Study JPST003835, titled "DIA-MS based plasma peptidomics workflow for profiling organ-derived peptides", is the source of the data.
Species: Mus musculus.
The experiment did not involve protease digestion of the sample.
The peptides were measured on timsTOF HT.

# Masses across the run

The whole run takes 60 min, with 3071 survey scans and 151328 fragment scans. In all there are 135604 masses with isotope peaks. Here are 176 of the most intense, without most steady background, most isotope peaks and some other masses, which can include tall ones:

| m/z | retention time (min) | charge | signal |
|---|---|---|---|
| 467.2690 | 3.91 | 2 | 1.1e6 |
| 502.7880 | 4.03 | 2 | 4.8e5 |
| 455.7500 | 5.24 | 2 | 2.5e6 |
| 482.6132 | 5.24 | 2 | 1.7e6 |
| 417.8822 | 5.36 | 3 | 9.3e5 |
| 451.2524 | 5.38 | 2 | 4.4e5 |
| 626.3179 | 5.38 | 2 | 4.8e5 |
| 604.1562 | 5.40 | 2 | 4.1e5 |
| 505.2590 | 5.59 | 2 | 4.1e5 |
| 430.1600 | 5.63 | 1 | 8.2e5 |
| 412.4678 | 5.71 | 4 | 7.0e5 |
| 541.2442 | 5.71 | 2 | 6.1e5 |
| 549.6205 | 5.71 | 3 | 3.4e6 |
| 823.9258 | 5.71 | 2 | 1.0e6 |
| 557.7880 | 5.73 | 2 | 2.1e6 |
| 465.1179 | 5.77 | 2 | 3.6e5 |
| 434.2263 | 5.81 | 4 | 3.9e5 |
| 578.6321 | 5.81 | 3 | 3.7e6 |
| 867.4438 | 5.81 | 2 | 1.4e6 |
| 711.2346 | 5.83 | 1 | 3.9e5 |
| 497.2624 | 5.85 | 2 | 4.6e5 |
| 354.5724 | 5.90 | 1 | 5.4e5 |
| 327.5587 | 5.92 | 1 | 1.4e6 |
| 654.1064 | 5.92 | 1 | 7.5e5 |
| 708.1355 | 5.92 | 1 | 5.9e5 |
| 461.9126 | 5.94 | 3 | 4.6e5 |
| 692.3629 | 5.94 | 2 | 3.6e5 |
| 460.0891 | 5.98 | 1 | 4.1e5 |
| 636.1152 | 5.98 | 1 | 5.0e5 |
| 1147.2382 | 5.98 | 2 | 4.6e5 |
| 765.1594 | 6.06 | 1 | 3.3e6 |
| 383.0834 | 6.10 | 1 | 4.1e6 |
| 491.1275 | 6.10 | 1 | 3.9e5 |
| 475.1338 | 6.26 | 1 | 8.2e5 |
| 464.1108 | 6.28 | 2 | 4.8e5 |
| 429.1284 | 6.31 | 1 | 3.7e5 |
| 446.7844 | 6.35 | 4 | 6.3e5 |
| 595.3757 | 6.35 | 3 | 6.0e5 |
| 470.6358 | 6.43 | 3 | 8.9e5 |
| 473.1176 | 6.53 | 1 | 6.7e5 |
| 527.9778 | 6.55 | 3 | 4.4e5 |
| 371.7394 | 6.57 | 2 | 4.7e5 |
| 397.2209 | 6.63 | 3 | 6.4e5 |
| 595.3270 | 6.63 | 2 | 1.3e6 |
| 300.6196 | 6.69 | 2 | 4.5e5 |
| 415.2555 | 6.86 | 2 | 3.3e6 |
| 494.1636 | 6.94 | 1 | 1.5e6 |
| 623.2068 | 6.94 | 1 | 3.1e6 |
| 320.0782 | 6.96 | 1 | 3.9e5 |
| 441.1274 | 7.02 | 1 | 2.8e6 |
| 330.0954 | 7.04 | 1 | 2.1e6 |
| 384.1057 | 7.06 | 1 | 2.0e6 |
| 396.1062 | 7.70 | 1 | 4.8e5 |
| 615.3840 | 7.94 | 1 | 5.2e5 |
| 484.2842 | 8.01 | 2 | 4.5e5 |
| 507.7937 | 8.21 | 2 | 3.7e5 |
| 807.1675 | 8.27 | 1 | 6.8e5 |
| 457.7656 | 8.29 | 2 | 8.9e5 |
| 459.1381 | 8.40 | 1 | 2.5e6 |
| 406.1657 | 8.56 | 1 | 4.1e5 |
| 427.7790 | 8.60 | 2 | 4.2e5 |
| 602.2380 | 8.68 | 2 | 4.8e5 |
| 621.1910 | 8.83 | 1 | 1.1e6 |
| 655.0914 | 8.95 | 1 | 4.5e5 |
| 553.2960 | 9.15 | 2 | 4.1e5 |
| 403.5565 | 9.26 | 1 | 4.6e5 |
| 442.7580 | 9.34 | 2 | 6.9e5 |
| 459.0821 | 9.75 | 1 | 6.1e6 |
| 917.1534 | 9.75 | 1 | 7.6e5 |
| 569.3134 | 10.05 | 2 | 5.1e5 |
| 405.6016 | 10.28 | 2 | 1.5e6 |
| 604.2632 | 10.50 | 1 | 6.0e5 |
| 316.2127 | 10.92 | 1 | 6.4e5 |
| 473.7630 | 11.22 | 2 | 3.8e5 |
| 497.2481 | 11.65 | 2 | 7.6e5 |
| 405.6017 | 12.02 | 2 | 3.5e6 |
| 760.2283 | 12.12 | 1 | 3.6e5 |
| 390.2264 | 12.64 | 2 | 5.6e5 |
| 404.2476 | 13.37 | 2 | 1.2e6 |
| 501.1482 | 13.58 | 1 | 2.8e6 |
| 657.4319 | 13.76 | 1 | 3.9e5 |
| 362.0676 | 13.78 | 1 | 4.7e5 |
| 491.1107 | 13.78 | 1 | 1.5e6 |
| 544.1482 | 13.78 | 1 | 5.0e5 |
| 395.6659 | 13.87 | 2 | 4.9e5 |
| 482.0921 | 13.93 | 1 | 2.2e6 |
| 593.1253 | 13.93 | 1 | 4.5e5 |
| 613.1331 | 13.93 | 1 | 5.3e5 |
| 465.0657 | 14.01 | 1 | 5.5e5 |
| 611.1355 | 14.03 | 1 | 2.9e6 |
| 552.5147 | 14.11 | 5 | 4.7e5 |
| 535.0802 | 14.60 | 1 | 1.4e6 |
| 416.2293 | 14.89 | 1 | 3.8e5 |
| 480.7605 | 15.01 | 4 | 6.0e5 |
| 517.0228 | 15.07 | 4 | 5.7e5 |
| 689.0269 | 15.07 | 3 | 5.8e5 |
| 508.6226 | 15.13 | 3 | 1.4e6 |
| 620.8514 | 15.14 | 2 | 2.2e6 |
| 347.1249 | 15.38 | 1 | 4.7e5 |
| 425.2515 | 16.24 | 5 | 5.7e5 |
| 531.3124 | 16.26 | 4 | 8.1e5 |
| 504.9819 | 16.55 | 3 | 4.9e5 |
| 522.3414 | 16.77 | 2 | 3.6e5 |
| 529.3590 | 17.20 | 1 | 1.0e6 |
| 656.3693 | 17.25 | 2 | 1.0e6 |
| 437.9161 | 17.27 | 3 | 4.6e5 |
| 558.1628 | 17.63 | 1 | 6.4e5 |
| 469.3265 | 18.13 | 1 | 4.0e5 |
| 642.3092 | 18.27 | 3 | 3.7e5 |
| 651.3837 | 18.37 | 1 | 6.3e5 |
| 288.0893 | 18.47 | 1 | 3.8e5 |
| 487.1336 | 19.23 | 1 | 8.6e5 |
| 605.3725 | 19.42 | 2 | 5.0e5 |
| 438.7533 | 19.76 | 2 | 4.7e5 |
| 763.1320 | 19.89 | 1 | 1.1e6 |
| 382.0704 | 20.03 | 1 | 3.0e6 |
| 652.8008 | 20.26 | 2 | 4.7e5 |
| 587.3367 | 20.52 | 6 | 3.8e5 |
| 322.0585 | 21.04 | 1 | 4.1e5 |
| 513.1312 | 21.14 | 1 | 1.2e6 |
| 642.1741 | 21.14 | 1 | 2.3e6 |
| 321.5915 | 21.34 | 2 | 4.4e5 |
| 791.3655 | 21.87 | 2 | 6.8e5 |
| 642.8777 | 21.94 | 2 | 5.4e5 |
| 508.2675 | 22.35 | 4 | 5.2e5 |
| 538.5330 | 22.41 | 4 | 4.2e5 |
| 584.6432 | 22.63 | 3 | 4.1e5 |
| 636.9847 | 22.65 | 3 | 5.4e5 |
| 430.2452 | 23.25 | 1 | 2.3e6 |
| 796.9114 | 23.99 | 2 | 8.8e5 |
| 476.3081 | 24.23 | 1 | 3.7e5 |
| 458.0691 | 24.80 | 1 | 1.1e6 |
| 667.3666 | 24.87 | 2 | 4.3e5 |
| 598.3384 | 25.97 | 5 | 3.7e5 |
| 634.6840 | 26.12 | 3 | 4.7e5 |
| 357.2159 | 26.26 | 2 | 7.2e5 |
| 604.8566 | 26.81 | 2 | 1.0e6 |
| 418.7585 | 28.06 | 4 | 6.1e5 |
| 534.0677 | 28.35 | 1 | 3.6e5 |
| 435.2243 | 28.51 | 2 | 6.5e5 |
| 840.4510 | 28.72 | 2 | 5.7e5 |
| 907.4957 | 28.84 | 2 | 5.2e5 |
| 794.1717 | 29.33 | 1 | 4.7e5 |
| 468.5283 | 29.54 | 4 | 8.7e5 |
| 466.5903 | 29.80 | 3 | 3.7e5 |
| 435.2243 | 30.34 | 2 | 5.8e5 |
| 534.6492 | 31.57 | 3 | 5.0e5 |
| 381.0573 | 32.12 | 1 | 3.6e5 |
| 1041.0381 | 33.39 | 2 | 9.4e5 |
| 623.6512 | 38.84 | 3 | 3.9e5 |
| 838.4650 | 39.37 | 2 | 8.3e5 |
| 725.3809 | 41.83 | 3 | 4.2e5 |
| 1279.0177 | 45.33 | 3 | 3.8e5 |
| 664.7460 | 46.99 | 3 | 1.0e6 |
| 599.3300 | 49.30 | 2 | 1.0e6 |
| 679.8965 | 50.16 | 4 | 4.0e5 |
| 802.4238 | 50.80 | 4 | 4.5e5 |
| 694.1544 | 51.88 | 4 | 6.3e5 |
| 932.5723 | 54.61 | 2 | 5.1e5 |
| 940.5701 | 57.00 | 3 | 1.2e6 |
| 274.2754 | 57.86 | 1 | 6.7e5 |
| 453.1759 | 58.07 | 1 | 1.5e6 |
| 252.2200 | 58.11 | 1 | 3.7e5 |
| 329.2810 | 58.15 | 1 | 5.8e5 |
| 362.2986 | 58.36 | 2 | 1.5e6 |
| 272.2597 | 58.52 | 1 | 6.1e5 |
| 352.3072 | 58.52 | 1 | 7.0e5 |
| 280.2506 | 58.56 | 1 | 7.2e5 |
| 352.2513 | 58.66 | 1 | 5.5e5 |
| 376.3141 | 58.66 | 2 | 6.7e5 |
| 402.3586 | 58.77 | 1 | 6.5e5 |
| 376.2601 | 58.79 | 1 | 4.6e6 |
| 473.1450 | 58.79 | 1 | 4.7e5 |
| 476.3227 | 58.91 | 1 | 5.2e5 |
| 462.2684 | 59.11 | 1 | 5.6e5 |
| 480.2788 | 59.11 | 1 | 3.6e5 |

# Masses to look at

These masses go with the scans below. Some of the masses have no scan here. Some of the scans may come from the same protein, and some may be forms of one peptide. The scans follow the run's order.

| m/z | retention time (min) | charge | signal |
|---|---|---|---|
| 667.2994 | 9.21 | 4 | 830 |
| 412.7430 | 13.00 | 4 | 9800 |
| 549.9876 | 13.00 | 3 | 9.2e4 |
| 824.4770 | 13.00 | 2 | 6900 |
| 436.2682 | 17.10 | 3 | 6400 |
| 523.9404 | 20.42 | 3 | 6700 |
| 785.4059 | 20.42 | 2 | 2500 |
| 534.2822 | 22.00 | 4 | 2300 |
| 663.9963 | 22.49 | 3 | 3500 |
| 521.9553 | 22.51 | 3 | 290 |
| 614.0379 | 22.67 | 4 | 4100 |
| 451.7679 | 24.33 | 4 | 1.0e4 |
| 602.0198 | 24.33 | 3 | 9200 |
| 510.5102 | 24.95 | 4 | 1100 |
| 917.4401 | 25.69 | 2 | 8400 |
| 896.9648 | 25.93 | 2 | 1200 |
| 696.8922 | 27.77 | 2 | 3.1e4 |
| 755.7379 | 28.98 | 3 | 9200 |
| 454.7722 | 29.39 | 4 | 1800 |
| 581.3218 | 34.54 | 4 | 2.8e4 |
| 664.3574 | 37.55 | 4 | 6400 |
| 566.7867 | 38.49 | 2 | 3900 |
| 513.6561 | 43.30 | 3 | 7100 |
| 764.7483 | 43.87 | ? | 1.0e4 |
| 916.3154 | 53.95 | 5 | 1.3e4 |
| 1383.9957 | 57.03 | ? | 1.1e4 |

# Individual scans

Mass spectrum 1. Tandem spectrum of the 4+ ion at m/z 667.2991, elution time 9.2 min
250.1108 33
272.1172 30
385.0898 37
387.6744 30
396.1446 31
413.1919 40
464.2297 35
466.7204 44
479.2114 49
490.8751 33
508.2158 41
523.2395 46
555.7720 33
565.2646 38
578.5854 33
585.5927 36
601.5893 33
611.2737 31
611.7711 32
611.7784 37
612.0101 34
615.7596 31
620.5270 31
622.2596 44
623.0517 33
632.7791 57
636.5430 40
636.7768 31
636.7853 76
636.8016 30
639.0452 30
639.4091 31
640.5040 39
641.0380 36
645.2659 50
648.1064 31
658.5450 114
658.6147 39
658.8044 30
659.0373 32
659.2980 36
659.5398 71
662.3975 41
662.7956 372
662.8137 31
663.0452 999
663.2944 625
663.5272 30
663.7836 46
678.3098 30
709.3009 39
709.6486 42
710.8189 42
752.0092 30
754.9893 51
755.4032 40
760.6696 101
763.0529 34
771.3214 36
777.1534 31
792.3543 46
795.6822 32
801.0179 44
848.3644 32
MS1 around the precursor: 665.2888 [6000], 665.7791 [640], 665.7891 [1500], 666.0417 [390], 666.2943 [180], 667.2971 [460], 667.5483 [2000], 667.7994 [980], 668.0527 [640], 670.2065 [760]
Fragment assignments: y(13)^2+ at 710.8189 | y(19)^3+ at 709.3009 | y(20)^3+ +Q at 752.0092 | y(21)^3+ +F at 801.0179 | b(3) +QHF at 413.1919 | b(5) +QH at 678.3098 | b(7) +GG at 792.3543 | b(12)^3+ at 490.8751 | b(4)-H2O at 523.2395 | b(7)-H2O^2+ at 387.6744 | p-H2O^4+ at 662.7956 | p-NH3^4+ at 663.0452 | p-NH3^4+ isotope at 663.2944
Suggested sequence: QHFQHGGYQYSHSGFGQGRHYTS - 90%

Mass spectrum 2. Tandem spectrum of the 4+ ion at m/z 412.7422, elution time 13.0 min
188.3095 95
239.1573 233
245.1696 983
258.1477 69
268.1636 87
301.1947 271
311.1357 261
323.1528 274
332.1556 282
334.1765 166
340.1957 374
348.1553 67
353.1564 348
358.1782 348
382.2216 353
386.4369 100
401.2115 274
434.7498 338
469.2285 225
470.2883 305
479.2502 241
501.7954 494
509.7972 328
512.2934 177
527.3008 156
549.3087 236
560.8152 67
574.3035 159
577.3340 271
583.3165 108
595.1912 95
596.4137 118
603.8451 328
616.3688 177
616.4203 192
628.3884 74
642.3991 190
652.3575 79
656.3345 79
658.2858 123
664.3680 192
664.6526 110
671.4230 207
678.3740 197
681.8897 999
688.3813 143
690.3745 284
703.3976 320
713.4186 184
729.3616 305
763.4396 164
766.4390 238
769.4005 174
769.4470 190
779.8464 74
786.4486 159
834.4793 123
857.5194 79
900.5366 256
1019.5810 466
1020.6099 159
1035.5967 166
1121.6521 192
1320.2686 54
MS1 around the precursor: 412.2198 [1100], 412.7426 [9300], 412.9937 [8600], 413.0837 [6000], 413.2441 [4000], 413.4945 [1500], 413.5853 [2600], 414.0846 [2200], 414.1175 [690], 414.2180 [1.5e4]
Fragment assignments: y(5) at 577.3340 | y(6) +S at 664.3680 | y(7) +V at 763.4396 | y(7)^2+ at 382.2216 | y(8) +A at 834.4793 | y(10) +GK at 1019.5810 | y(11)^2+ +T at 560.8152 | y(13)^2+ +NK at 681.8897 | b(3)-H2O at 268.1636 | b(9)-NH3^2+ at 434.7498 | b(11)-H2O^2+ at 527.3008 | internal YLG at 334.1765 | internal NKTG at 401.2115
Suggested sequence: ATLNKTGKAVSYLGPK - 90%

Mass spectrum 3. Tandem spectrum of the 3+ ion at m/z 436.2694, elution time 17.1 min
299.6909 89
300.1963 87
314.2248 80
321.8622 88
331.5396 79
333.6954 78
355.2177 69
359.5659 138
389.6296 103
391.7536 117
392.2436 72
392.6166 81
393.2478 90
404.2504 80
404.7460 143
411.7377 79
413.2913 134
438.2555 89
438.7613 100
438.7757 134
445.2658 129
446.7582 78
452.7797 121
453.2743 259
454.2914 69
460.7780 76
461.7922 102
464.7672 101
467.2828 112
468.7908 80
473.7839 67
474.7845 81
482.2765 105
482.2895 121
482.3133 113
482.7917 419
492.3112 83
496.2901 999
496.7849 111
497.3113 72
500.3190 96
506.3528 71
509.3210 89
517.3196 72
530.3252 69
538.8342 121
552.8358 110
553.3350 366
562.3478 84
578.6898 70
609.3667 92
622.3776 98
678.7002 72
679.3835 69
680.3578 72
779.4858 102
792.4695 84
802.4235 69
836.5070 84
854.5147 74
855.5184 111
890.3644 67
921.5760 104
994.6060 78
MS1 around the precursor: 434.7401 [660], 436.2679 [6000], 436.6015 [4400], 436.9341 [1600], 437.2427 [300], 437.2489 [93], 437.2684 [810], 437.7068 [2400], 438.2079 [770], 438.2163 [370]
Fragment assignments: y(4) at 453.2743 | y(10) at 994.6060 | b(8)^2+ at 392.2436 | b(9) +A at 854.5147 | b(10)^2+ +H at 496.2901 | b(11)^2+ +L at 552.8358 | b(12)^2+ +L at 609.3667 | y(9)-NH3^2+ at 460.7780 | y(11)-NH3^2+ at 553.3350 | b(7)-H2O^2+ at 333.6954 | b(9)-H2O at 836.5070 | internal KGKV at 413.2913
Suggested sequence: SPKGKVSVAHLLA - 95%

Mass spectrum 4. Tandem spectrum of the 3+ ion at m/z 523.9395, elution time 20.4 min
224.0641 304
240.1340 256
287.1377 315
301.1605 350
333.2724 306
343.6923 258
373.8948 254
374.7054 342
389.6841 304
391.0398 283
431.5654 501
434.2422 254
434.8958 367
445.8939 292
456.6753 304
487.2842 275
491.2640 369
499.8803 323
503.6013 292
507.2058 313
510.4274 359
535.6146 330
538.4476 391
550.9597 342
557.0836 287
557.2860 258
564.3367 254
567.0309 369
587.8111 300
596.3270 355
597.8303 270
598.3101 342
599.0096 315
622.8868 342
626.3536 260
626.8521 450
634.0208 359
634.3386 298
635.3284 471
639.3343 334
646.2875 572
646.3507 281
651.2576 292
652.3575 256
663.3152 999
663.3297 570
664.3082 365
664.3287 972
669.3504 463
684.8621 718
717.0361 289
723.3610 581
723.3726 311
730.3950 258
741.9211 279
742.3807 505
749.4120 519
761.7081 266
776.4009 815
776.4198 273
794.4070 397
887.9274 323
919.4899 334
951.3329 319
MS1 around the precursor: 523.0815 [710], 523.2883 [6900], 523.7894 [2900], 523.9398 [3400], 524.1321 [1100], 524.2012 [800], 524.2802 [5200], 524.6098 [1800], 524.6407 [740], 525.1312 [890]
Fragment assignments: y(6) at 723.3726 | y(7) +A at 794.4070 | y(11)^2+ at 634.3386 | y(12)^2+ +T at 684.8621 | b(6) at 663.3152 | b(7) +I at 776.4009 | b(12)^2+ at 669.3504 | y(4)-NH3 at 507.2058 | b(6)-NH3 at 646.2875 | b(11)-H2O^2+ at 596.3270
Suggested sequence: SNTRFGIAAKYQVD - 90%

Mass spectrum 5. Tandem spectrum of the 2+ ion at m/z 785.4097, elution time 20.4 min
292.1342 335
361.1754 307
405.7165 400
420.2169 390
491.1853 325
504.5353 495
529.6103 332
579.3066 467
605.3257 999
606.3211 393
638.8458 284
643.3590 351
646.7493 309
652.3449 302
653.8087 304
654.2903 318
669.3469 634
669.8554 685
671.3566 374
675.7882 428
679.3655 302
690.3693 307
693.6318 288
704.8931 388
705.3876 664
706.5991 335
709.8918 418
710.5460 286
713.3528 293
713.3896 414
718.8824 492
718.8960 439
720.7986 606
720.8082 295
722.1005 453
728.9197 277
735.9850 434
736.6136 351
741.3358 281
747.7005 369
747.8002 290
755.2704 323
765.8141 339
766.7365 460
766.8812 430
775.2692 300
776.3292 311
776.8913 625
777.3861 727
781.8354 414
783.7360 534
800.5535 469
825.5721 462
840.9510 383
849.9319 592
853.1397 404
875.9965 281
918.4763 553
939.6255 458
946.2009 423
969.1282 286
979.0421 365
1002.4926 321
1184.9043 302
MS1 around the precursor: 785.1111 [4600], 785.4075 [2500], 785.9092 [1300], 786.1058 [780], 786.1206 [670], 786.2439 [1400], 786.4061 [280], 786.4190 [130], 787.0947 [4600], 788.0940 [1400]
Fragment assignments: y(3) +QVD at 361.1754 | b(9) at 918.4763 | b(11)^2+ +KY at 605.3257 | b(12)^2+ +Q at 669.3469 | b(13)^2+ +V at 718.8824 | y(7)-NH3 at 777.3861 | b(13)-H2O^2+ at 709.8918 | p-NH3^2+ at 776.8913
Suggested sequence: SNTRFGIAAKYQVD - 85% / none of these - 15%

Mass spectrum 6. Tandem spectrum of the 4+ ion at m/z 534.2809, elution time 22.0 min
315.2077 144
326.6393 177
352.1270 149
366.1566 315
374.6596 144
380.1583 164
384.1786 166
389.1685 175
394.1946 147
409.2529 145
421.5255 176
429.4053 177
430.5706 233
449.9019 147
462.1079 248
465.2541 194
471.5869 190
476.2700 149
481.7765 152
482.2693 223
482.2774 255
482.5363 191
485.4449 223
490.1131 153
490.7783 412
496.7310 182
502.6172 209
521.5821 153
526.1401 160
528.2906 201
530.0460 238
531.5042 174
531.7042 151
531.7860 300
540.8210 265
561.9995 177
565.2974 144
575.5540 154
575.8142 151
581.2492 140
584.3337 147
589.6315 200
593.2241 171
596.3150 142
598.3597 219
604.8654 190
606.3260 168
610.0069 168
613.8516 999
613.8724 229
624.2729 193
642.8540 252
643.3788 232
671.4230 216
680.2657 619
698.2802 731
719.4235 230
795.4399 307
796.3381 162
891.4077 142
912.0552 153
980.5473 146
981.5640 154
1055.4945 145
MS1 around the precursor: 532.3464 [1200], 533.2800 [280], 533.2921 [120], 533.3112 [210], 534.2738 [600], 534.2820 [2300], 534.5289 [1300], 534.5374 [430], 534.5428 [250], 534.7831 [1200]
Fragment assignments: y(4) at 482.2693 | y(7) +VVD at 795.4399 | y(9) +GK at 980.5473 | y(9)^2+ at 490.7783 | y(11)^2+ +FV at 613.8516 | b(6) at 698.2802 | b(9) +PLF at 1055.4945 | y(4)-NH3 at 465.2541 | y(9)-H2O^2+ at 481.7765 | b(5)-H2O at 593.2241 | b(6)-H2O at 680.2657 | b(7)-H2O^2+ at 389.1685
Suggested sequence: EEHSQSPLFVGKVVDPTHK - 90%

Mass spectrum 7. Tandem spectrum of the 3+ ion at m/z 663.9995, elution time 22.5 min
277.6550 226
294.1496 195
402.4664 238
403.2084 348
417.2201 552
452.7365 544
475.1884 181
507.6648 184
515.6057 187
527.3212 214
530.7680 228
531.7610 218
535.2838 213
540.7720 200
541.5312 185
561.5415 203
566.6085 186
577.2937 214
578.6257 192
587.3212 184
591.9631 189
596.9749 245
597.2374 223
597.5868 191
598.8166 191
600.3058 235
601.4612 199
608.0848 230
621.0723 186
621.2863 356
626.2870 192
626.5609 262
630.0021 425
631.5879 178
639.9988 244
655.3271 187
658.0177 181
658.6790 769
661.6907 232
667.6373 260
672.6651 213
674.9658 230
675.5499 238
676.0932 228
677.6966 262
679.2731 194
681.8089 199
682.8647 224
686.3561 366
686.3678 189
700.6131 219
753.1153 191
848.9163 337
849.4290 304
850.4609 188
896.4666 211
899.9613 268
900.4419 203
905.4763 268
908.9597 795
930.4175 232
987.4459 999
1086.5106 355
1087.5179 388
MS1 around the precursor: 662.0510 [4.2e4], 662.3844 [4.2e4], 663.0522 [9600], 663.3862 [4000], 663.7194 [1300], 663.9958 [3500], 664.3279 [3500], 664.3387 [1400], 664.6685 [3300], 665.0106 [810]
Fragment assignments: y(2) +FQ at 294.1496 | y(7) at 930.4175 | y(8) +G at 987.4459 | y(9) +V at 1086.5106 | b(6) at 686.3561 | b(7)^2+ +F at 417.2201 | b(8)^2+ +A at 452.7365 | b(15)^2+ at 848.9163 | b(5)-H2O^2+ at 277.6550 | y(9) isotope at 1087.5179
Suggested sequence: RVTQSNFAVGYKTDEFQ - 90%

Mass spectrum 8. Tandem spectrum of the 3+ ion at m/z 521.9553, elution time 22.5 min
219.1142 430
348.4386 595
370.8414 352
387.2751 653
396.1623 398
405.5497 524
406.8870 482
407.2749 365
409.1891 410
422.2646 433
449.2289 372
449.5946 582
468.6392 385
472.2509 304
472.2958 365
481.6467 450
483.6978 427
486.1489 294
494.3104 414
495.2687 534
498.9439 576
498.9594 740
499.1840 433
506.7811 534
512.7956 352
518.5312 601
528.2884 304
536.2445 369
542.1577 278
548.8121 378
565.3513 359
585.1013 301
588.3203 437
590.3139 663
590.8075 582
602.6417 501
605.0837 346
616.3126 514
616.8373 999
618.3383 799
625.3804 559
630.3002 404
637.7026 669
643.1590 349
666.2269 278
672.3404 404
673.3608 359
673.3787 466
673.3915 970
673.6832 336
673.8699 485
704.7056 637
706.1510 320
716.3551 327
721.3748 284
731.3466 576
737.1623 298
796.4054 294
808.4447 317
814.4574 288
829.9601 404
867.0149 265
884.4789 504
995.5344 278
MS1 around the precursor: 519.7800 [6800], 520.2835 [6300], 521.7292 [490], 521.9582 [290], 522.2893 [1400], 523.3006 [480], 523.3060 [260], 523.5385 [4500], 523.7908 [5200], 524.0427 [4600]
Fragment assignments: y(3) +IVR at 387.2751 | y(5) +TH at 625.3804 | y(8) +AGM at 884.4789 | y(10)^2+ +YK at 588.3203 | y(11)^2+ +G at 616.8373 | y(12)^2+ +L at 673.3787 | b(2) +AF at 219.1142 | b(8) at 808.4447 | y(7)-NH3 at 796.4054 | y(9)-NH3 at 995.5344
Suggested sequence: AFLGYKAGMTHIVR - 99%

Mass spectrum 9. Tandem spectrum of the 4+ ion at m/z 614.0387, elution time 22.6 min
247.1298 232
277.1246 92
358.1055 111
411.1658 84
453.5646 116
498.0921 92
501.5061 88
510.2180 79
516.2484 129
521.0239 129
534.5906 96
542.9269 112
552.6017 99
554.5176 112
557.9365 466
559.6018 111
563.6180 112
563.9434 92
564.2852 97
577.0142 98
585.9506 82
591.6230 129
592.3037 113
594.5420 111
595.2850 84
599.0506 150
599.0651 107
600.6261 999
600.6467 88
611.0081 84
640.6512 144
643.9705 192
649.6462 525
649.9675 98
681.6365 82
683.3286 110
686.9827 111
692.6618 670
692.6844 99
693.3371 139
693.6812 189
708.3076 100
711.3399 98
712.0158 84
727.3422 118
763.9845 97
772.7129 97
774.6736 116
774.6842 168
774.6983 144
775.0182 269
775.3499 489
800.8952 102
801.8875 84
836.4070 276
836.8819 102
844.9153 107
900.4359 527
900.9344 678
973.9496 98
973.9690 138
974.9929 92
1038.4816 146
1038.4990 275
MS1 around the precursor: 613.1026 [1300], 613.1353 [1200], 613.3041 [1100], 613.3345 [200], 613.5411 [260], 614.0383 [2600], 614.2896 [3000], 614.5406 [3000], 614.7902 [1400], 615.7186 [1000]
Fragment assignments: y(2) +DI at 247.1298 | b(6) at 708.3076 | b(14)^2+ at 800.8952 | b(15)^2+ +A at 836.4070 | b(15)^3+ at 557.9365 | b(16)^2+ +Q at 900.4359 | b(16)^3+ at 600.6261 | b(17)^2+ +F at 973.9690 | b(17)^3+ at 649.6462 | b(18)^2+ +E at 1038.4816 | b(18)^3+ at 692.6618 | b(20)^3+ +MD at 774.6842 | b(20)^3+ isotope at 775.0182 | b(20)^3+ 2nd isotope at 775.3499 | b(16)^2+ isotope at 900.9344
Suggested sequence: NLNNHDRKHAVGDEAQFEMDI - 90%

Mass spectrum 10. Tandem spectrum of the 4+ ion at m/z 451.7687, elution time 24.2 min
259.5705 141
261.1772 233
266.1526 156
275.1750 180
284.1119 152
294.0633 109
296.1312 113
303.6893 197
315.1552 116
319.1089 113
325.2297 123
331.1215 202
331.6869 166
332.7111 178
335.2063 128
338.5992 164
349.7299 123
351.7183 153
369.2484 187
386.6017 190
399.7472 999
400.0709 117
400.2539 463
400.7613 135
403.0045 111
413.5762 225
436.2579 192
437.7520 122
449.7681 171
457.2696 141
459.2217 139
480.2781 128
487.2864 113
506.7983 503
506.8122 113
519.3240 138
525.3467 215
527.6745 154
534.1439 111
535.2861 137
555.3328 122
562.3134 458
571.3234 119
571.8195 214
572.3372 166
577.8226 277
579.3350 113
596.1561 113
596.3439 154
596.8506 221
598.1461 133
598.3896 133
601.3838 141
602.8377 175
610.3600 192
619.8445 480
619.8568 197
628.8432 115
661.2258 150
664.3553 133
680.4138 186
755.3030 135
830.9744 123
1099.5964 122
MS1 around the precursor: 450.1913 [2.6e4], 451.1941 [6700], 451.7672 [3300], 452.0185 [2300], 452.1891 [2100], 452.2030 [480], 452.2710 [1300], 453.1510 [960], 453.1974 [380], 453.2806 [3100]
Fragment assignments: y(7)^2+ at 399.7472 | y(8)^2+ +D at 457.2696 | y(9)^2+ +V at 506.7983 | y(10)^2+ +E at 571.3234 | y(11)^2+ +P at 619.8445 | y(11)^3+ at 413.5762 | b(3) +PKV at 325.2297 | b(11)^2+ at 602.8377 | y(6)-NH3 at 680.4138 | y(10)-H2O^2+ at 562.3134 | b(5)-NH3^2+ at 275.1750 | b(8)-NH3^2+ at 437.7520
Suggested sequence: PKVIQPEVDTPLGRVR - 90%

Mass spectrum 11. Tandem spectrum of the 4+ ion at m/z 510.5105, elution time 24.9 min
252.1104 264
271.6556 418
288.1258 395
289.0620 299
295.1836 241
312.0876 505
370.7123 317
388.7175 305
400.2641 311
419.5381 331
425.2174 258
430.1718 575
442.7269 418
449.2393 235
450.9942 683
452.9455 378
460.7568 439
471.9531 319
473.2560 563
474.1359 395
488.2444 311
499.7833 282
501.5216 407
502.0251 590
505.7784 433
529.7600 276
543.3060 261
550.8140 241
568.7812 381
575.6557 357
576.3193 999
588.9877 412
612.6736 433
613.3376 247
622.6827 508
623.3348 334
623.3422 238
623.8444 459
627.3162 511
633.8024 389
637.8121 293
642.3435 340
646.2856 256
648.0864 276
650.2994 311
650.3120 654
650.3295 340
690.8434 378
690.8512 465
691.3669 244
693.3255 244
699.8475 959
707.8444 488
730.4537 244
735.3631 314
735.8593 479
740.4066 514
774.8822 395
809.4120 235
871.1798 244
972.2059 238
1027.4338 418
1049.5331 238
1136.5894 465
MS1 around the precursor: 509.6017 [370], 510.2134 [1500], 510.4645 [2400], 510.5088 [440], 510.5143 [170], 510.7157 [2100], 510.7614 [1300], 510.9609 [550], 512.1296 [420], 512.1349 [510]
Fragment assignments: y(3) +MFK at 425.2174 | y(5) +MH at 693.3255 | y(8) +EKV at 1049.5331 | y(9)^2+ +S at 568.7812 | y(10)^2+ +Y at 650.3120 | y(11)^2+ +V at 699.8475 | y(12)^2+ +A at 735.3631 | b(5) at 473.2560 | b(8) +PAV at 740.4066 | b(8)^2+ at 370.7123 | y(11)-H2O^2+ at 690.8434 | y(13)-H2O^2+ at 774.8822 | b(7)-H2O at 623.3348 | y(12)^2+ isotope at 735.8593
Suggested sequence: STRGAPAVYSEKVMHMFK - 90%

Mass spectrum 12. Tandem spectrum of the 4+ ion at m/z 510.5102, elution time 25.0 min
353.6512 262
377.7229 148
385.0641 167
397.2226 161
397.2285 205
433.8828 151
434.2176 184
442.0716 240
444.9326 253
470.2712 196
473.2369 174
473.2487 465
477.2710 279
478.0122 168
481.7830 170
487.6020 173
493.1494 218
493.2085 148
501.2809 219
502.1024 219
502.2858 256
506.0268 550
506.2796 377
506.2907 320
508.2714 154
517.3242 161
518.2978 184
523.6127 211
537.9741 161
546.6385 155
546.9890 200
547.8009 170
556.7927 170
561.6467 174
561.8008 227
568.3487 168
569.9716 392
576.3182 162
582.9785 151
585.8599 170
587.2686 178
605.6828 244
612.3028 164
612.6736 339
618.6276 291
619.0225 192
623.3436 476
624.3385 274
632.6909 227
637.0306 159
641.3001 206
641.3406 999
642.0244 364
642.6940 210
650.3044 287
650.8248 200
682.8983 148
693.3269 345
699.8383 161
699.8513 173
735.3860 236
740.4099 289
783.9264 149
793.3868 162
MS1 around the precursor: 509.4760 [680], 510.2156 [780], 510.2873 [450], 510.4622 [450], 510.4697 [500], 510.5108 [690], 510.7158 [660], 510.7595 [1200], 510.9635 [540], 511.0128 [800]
Same precursor as scan 11 and at about the same time. Recurring here: scan 11's b(5), b(8), y(5) and y(11)^2+.
Fragment assignments: y(5) at 693.3269 | y(10)^3+ at 433.8828 | y(11)^2+ +V at 699.8513 | b(5) at 473.2487 | b(7) +PA at 641.3406 | b(8) +V at 740.4099 | y(10)^3+ isotope at 434.2176
Suggested sequence: STRGAPAVYSEKVMHMFK - 60% / none of these - 40%

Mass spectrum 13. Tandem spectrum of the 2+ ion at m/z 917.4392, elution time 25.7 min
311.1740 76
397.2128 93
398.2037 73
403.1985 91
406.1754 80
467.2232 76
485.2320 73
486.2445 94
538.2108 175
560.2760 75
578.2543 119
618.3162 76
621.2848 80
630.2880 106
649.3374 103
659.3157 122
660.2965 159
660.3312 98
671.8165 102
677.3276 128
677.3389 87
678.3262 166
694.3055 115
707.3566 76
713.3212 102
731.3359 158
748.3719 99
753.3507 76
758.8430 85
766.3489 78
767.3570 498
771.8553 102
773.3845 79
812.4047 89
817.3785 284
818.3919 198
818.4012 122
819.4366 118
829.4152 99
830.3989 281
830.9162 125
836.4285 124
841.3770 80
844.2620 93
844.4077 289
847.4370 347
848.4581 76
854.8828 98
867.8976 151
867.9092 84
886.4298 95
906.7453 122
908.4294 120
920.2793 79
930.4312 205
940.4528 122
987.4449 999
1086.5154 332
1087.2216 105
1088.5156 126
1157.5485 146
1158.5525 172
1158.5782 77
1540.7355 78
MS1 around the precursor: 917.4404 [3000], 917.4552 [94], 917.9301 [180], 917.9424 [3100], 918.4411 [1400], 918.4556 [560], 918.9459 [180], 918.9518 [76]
Against scan 7, this peptide measures about 156.11 Da lighter. The peaks in common include that scan's y(7), y(8) and y(9).
Fragment assignments: y(4) at 538.2108 | y(6) +KT at 767.3570 | y(7) +Y at 930.4312 | y(8) +G at 987.4449 | y(9) +V at 1086.5154 | y(10) +A at 1157.5485 | y(13)^2+ +SNF at 753.3507 | y(14)^2+ +Q at 817.3785 | y(15)^2+ +T at 867.8976 | b(6) at 677.3276 | b(7) +A at 748.3719 | b(8) +V at 847.4370 | b(14) at 1540.7355 | b(15)^2+ +F at 844.4077 | b(3)-H2O at 311.1740 | b(4)-H2O at 398.2037 | b(6)-H2O at 659.3157 | b(6)-NH3 at 660.2965 | b(7)-NH3 at 731.3359 | b(8)-H2O at 829.4152 | b(8)-NH3 at 830.3989 | b(9)-H2O at 886.4298 | a(6) at 649.3374 | a(8) at 819.4366 | p-H2O^2+ at 908.4294 | y(10) isotope at 1158.5525
Suggested sequence: VTQSNFAVGYKTDEFQ - 99%

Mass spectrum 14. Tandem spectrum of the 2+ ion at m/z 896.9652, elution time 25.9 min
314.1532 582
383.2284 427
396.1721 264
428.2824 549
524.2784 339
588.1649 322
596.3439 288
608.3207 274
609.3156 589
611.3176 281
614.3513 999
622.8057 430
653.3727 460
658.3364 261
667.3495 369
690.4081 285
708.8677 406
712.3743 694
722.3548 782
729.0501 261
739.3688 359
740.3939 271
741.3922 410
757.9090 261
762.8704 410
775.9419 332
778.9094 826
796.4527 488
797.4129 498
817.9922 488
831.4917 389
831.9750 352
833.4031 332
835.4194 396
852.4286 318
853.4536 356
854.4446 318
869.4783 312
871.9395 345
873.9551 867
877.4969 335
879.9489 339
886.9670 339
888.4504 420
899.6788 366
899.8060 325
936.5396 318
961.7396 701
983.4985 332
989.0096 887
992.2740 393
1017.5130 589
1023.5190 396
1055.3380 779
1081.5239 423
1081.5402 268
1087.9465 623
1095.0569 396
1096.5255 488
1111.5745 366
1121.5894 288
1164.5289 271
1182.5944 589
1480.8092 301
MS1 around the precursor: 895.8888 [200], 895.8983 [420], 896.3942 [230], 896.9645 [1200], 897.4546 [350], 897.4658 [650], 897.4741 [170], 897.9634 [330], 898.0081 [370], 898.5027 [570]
Fragment assignments: y(6) at 712.3743 | y(8) +DR at 983.4985 | y(10) +QA at 1182.5944 | y(13)^2+ +PLS at 740.3939 | y(14)^2+ +N at 797.4129 | b(5) at 524.2784 | b(6) +S at 611.3176 | b(7) +Q at 739.3688 | b(10) +ADR at 1081.5402 | b(12)^2+ +PH at 658.3364 | b(13)^2+ +Q at 722.3548 | b(14)^2+ +L at 778.9094 | b(15)^2+ +F at 852.4286 | p-NH3^2+ at 888.4504
Suggested sequence: AQNPLSQADRPHQLFA - 99%

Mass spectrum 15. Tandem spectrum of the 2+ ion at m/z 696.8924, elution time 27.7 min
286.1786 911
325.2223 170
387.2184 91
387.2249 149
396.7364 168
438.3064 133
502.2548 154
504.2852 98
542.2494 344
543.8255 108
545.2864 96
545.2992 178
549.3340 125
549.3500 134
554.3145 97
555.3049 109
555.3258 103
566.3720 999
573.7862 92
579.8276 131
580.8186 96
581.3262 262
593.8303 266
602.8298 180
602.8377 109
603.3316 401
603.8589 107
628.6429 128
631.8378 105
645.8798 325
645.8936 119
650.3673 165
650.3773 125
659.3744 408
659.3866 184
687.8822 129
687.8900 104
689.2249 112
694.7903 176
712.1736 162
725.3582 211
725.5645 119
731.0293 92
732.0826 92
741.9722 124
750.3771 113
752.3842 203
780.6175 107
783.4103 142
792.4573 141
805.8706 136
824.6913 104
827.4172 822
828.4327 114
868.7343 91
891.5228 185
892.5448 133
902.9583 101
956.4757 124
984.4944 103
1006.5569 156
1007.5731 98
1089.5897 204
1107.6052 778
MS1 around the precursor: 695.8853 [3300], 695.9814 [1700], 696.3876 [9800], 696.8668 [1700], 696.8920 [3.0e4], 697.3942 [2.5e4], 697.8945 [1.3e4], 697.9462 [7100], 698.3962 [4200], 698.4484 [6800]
Fragment assignments: y(3) +PLG at 286.1786 | y(4) +T at 387.2249 | y(5) +D at 502.2548 | y(8) +PEV at 827.4172 | b(3) +PKV at 325.2223 | b(4) +I at 438.3064 | b(5) +Q at 566.3720 | b(7) +PE at 792.4573 | b(7)^2+ at 396.7364 | b(8) +V at 891.5228 | b(9) +D at 1006.5569 | b(10) +T at 1107.6052 | b(10)^2+ at 554.3145 | b(11)^2+ +P at 602.8298 | b(12)^2+ +L at 659.3744 | b(5)-NH3 at 549.3340 | b(10)-H2O at 1089.5897 | b(10)-H2O^2+ at 545.2992 | b(11)-H2O^2+ at 593.8303 | b(12)-H2O^2+ at 650.3673 | p-H2O^2+ at 687.8822 | internal PEVDT at 542.2494
Suggested sequence: PKVIQPEVDTPLG - 99%

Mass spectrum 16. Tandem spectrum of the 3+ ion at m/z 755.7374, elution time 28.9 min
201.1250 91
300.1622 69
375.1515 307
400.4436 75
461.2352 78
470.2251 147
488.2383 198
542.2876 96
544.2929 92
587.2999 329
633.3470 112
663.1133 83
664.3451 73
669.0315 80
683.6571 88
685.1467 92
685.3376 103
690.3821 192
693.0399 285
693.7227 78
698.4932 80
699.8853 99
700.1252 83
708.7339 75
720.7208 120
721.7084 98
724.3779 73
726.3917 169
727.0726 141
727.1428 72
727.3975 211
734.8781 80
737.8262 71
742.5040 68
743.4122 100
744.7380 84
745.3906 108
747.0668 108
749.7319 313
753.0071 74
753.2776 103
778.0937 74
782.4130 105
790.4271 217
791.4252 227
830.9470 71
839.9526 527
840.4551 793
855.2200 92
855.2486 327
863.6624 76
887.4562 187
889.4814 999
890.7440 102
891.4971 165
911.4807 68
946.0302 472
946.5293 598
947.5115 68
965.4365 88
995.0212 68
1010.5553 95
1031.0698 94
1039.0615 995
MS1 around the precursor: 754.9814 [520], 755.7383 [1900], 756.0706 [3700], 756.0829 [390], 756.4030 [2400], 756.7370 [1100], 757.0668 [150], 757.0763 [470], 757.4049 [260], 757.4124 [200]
Fragment assignments: y(8) at 887.4562 | y(11)^2+ +HLK at 633.3470 | y(12)^2+ +W at 726.3917 | y(13)^2+ +Q at 790.4271 | y(14)^2+ +V at 839.9526 | y(15)^2+ +V at 889.4814 | y(16)^2+ +L at 946.0302 | y(17)^2+ +E at 1010.5553 | y(18)^2+ +G at 1039.0615 | y(18)^3+ at 693.0399 | b(4) at 375.1515 | b(5) +L at 488.2383 | b(6) +V at 587.2999 | y(14)-H2O^2+ at 830.9470 | b(5)-H2O at 470.2251 | p-H2O^3+ at 749.7319 | y(14)^2+ isotope at 840.4551 | y(16)^2+ isotope at 946.5293
Suggested sequence: STGELVVQWHLKPVEQEAKS - 90%

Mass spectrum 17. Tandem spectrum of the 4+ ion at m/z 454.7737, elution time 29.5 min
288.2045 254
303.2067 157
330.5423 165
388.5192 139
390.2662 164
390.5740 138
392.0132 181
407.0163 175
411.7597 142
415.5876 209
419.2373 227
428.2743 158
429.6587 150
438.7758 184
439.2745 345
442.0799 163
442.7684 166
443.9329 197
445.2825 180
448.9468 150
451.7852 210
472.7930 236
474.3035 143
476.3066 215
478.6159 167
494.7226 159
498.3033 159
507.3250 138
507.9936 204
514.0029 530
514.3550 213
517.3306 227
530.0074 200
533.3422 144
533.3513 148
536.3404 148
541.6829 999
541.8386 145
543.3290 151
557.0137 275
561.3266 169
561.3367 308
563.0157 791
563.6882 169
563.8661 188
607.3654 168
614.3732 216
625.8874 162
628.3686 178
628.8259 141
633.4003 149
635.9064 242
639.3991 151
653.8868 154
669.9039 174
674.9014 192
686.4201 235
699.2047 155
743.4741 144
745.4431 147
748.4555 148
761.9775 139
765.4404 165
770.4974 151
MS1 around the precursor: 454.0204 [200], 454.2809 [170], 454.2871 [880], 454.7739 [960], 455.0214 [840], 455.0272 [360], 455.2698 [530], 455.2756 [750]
Fragment assignments: y(2) +LR at 288.2045 | y(4) +SV at 474.3035 | y(5) +S at 561.3367 | y(7) +LA at 745.4431 | y(11)^2+ at 635.9064 | y(12)^3+ +R at 476.3066 | y(13)^2+ +L at 770.4974 | y(13)^3+ at 514.0029 | y(14)^3+ +M(ox) at 563.0157 | b(10)^2+ at 628.3686 | y(5)-H2O at 543.3290 | y(6)-H2O at 614.3732 | y(8)-NH3^2+ at 442.7684 | y(13)-NH3^2+ at 761.9775 | p-CH4SO^4+ at 438.7758
Suggested sequence: (ac)-SM(ox)LRLQKRLASSVLR - 99%

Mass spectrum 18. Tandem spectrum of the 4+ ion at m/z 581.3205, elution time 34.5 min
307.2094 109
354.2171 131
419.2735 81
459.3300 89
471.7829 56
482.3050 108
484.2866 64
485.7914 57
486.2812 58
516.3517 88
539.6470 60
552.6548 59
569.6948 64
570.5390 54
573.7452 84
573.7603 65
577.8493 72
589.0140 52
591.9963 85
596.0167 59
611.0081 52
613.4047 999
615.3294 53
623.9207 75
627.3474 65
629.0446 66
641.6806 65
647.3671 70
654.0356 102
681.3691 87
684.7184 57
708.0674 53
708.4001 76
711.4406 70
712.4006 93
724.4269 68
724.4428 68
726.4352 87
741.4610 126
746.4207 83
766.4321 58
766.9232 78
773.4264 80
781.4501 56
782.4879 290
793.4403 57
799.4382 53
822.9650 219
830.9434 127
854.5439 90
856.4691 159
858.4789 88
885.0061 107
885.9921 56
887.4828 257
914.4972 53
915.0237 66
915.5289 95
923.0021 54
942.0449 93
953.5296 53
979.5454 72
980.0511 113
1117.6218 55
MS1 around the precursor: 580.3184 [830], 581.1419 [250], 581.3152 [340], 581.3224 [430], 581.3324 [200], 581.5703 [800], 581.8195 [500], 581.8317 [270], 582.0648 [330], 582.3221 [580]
Fragment assignments: b(7) at 712.4006 | b(16)^2+ at 773.4264 | b(18)^2+ +LG at 858.4789 | b(19)^2+ +L at 915.0237 | b(20)^2+ +E at 979.5454 | b(13)-H2O^2+ at 615.3294 | b(19)^2+ isotope at 915.5289 | b(20)^2+ isotope at 980.0511
Suggested sequence: ALLDGKNVNAGGHKLGLGLEFQA - 60% / none of these - 40%

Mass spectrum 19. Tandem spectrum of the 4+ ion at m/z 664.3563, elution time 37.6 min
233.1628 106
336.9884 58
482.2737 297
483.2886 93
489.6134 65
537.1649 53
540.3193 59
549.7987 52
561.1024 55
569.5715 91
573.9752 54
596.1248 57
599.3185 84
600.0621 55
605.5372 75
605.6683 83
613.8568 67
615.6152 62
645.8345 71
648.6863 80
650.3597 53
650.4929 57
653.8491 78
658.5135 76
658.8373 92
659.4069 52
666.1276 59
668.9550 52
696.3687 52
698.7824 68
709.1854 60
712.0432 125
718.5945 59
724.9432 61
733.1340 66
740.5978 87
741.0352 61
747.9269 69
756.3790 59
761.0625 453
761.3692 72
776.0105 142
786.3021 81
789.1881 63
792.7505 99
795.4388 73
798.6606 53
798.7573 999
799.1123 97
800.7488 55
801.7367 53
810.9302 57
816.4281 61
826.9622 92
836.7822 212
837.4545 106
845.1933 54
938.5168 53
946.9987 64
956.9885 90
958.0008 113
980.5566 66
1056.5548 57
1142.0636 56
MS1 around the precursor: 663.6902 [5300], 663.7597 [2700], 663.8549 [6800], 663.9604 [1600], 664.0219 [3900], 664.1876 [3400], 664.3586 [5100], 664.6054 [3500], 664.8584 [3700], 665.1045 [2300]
Against scan 6, the neutral mass is about 520.30 Da heavier. Recurring here: that scan's y(4), y(7), y(9) and y(11)^2+.
Fragment assignments: y(4) at 482.2737 | y(6) +VD at 696.3687 | y(7) +V at 795.4388 | y(9) +GK at 980.5566 | y(10)^2+ +V at 540.3193 | y(11)^2+ +F at 613.8568 | y(17)^2+ at 938.5168 | y(19)^3+ +EE at 712.0432 | y(20)^3+ +F at 761.0625 | y(21)^3+ +I at 798.7573 | y(21)^4+ at 599.3185 | b(5) at 650.3597 | b(22)^3+ at 836.7822 | a(2) at 233.1628
Suggested sequence: FIIFEEHSQSPLFVGKVVDPTHK - 99%

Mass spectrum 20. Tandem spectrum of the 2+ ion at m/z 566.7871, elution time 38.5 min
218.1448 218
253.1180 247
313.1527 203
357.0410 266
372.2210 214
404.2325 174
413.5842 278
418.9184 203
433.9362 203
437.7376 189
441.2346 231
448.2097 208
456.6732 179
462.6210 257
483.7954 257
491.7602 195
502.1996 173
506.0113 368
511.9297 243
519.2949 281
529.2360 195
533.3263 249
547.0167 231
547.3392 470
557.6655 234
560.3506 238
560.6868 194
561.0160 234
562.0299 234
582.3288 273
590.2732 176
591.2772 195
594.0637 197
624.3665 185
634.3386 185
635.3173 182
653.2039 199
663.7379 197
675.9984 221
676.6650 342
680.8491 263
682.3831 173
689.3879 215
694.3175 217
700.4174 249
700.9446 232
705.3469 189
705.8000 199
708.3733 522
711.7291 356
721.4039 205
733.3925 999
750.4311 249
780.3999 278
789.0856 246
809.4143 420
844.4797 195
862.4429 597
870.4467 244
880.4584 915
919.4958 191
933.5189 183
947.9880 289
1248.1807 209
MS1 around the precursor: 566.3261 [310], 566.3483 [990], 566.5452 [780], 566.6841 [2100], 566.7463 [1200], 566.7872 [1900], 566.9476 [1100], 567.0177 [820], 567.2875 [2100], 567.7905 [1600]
Fragment assignments: y(2) +FS at 253.1180 | b(4) at 372.2210 | b(5) +F at 519.2949 | b(7) +VD at 733.3925 | b(8) +F at 880.4584 | b(8)-H2O at 862.4429
Suggested sequence: ATKAFVDFFS - 90%

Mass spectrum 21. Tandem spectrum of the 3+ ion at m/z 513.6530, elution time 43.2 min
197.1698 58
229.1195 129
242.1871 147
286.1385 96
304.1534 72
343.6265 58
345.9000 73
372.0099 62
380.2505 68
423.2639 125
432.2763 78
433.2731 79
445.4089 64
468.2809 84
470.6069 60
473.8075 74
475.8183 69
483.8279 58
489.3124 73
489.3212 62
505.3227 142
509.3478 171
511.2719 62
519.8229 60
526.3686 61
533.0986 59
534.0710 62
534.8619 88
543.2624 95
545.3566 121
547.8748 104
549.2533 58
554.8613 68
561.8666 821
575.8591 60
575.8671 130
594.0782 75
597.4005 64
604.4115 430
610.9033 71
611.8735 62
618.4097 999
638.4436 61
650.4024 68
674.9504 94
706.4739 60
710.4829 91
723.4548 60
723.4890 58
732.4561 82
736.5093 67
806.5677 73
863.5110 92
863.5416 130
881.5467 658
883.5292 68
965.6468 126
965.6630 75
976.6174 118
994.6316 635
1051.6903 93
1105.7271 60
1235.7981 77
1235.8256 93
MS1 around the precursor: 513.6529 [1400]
Fragment assignments: y(3) +LDG at 304.1534 | b(2) +LK at 242.1871 | b(5) +PGI at 509.3478 | b(10) at 1051.6903 | b(11)^2+ +A at 561.8666 | b(12) +L at 1235.7981 | b(12)^2+ at 618.4097 | b(13)^2+ +L at 674.9504 | b(14)^2+ +D at 732.4561 | y(3)-H2O at 286.1385 | b(14)-H2O^2+ at 723.4548
Suggested sequence: LKPGIKLTLSALLDG - 90%

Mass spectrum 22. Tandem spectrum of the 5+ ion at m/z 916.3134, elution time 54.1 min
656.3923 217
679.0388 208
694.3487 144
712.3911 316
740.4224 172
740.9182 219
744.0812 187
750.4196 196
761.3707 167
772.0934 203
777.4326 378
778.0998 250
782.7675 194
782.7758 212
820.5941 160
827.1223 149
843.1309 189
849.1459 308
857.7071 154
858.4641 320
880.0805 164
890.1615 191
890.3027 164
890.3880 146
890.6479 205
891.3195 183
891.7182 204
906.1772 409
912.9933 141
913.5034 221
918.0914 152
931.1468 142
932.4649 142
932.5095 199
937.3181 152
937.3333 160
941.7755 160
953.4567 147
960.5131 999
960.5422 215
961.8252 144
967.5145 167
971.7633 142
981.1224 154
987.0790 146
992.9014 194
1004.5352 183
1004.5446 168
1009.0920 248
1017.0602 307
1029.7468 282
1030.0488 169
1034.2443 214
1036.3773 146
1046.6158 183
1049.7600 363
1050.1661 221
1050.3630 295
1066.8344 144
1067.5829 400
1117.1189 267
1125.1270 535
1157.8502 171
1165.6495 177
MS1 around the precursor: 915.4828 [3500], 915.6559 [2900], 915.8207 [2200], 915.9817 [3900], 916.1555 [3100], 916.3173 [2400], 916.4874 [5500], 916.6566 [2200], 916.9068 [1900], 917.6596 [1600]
Fragment assignments: no ion series assigned
Suggested sequence: unknown

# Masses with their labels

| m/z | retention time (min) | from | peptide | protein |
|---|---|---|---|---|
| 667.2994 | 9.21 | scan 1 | QHFQHGGYQYSHSGFGQGRHYTS | Fam98a |
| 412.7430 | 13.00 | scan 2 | ATLNKTGKAVSYLGPK | Atox1 |
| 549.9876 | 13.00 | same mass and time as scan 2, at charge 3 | ATLNKTGKAVSYLGPK | Atox1 |
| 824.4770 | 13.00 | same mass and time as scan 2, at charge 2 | ATLNKTGKAVSYLGPK | Atox1 |
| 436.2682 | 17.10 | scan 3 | SPKGKVSVAHLLA | Fam98a |
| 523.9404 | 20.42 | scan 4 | SNTRFGIAAKYQVD | Vdac1 |
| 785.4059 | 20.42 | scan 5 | SNTRFGIAAKYQVD | Vdac1 |
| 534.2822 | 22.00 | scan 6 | EEHSQSPLFVGKVVDPTHK | Serpina1e |
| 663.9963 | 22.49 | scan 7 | RVTQSNFAVGYKTDEFQ | Vdac1 |
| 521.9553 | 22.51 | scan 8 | AFLGYKAGMTHIVR | Rpl3 |
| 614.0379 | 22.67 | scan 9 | NLNNHDRKHAVGDEAQFEMDI | Eif4ebp2 |
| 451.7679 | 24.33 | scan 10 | PKVIQPEVDTPLGRVR | Ces3b |
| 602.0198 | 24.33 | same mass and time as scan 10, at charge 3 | PKVIQPEVDTPLGRVR | Ces3b |
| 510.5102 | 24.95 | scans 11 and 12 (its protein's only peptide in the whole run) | STRGAPAVYSEKVMHMFK | Myo18a (rests on one peptide) |
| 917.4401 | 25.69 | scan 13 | VTQSNFAVGYKTDEFQ | Vdac1 |
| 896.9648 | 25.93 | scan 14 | AQNPLSQADRPHQLFA | Sf3b4 |
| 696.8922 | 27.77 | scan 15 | PKVIQPEVDTPLG | Ces3b |
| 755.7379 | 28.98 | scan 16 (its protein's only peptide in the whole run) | STGELVVQWHLKPVEQEAKS | Mrpl30 (rests on one peptide) |
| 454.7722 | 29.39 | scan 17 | (ac)-SM(ox)LRLQKRLASSVLR | Rpl19 |
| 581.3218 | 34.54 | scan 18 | ALLDGKNVNAGGHKLGLGLEFQA (uncertain) | Vdac1, if the peptide is right |
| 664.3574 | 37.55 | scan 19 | FIIFEEHSQSPLFVGKVVDPTHK | Serpina1e |
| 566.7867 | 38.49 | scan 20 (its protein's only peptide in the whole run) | ATKAFVDFFS | Hsd17b12 (rests on one peptide) |
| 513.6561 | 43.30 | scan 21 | LKPGIKLTLSALLDG | Vdac1 |
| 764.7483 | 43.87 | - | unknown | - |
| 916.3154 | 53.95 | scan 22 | unknown | - |
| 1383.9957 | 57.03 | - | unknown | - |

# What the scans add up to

- Scans 1 and 3: 2 peptides of Protein FAM98A (Fam98a, Q3TJZ6). These scans cover residues 258-270 and 493-515 of its 515 residues.
- Scans 4, 5, 7, 13 and 21: 4 peptides of Non-selective voltage-gated ion channel VDAC1 (Vdac1, Q60932). These scans cover residues 176-192, 228-241 and 264-278 of its 296 residues. Scan 18 may belong here too.
- Scans 6 and 19: 2 peptides of Alpha-1-antitrypsin 1-5 (Serpina1e, Q00898). These scans cover residues 391-413 of its 413 residues.
- Scans 10 and 15: 2 peptides of Carboxylesterase 3B (Ces3b, Q8VCU1). These scans cover residues 32-47 of its 571 residues.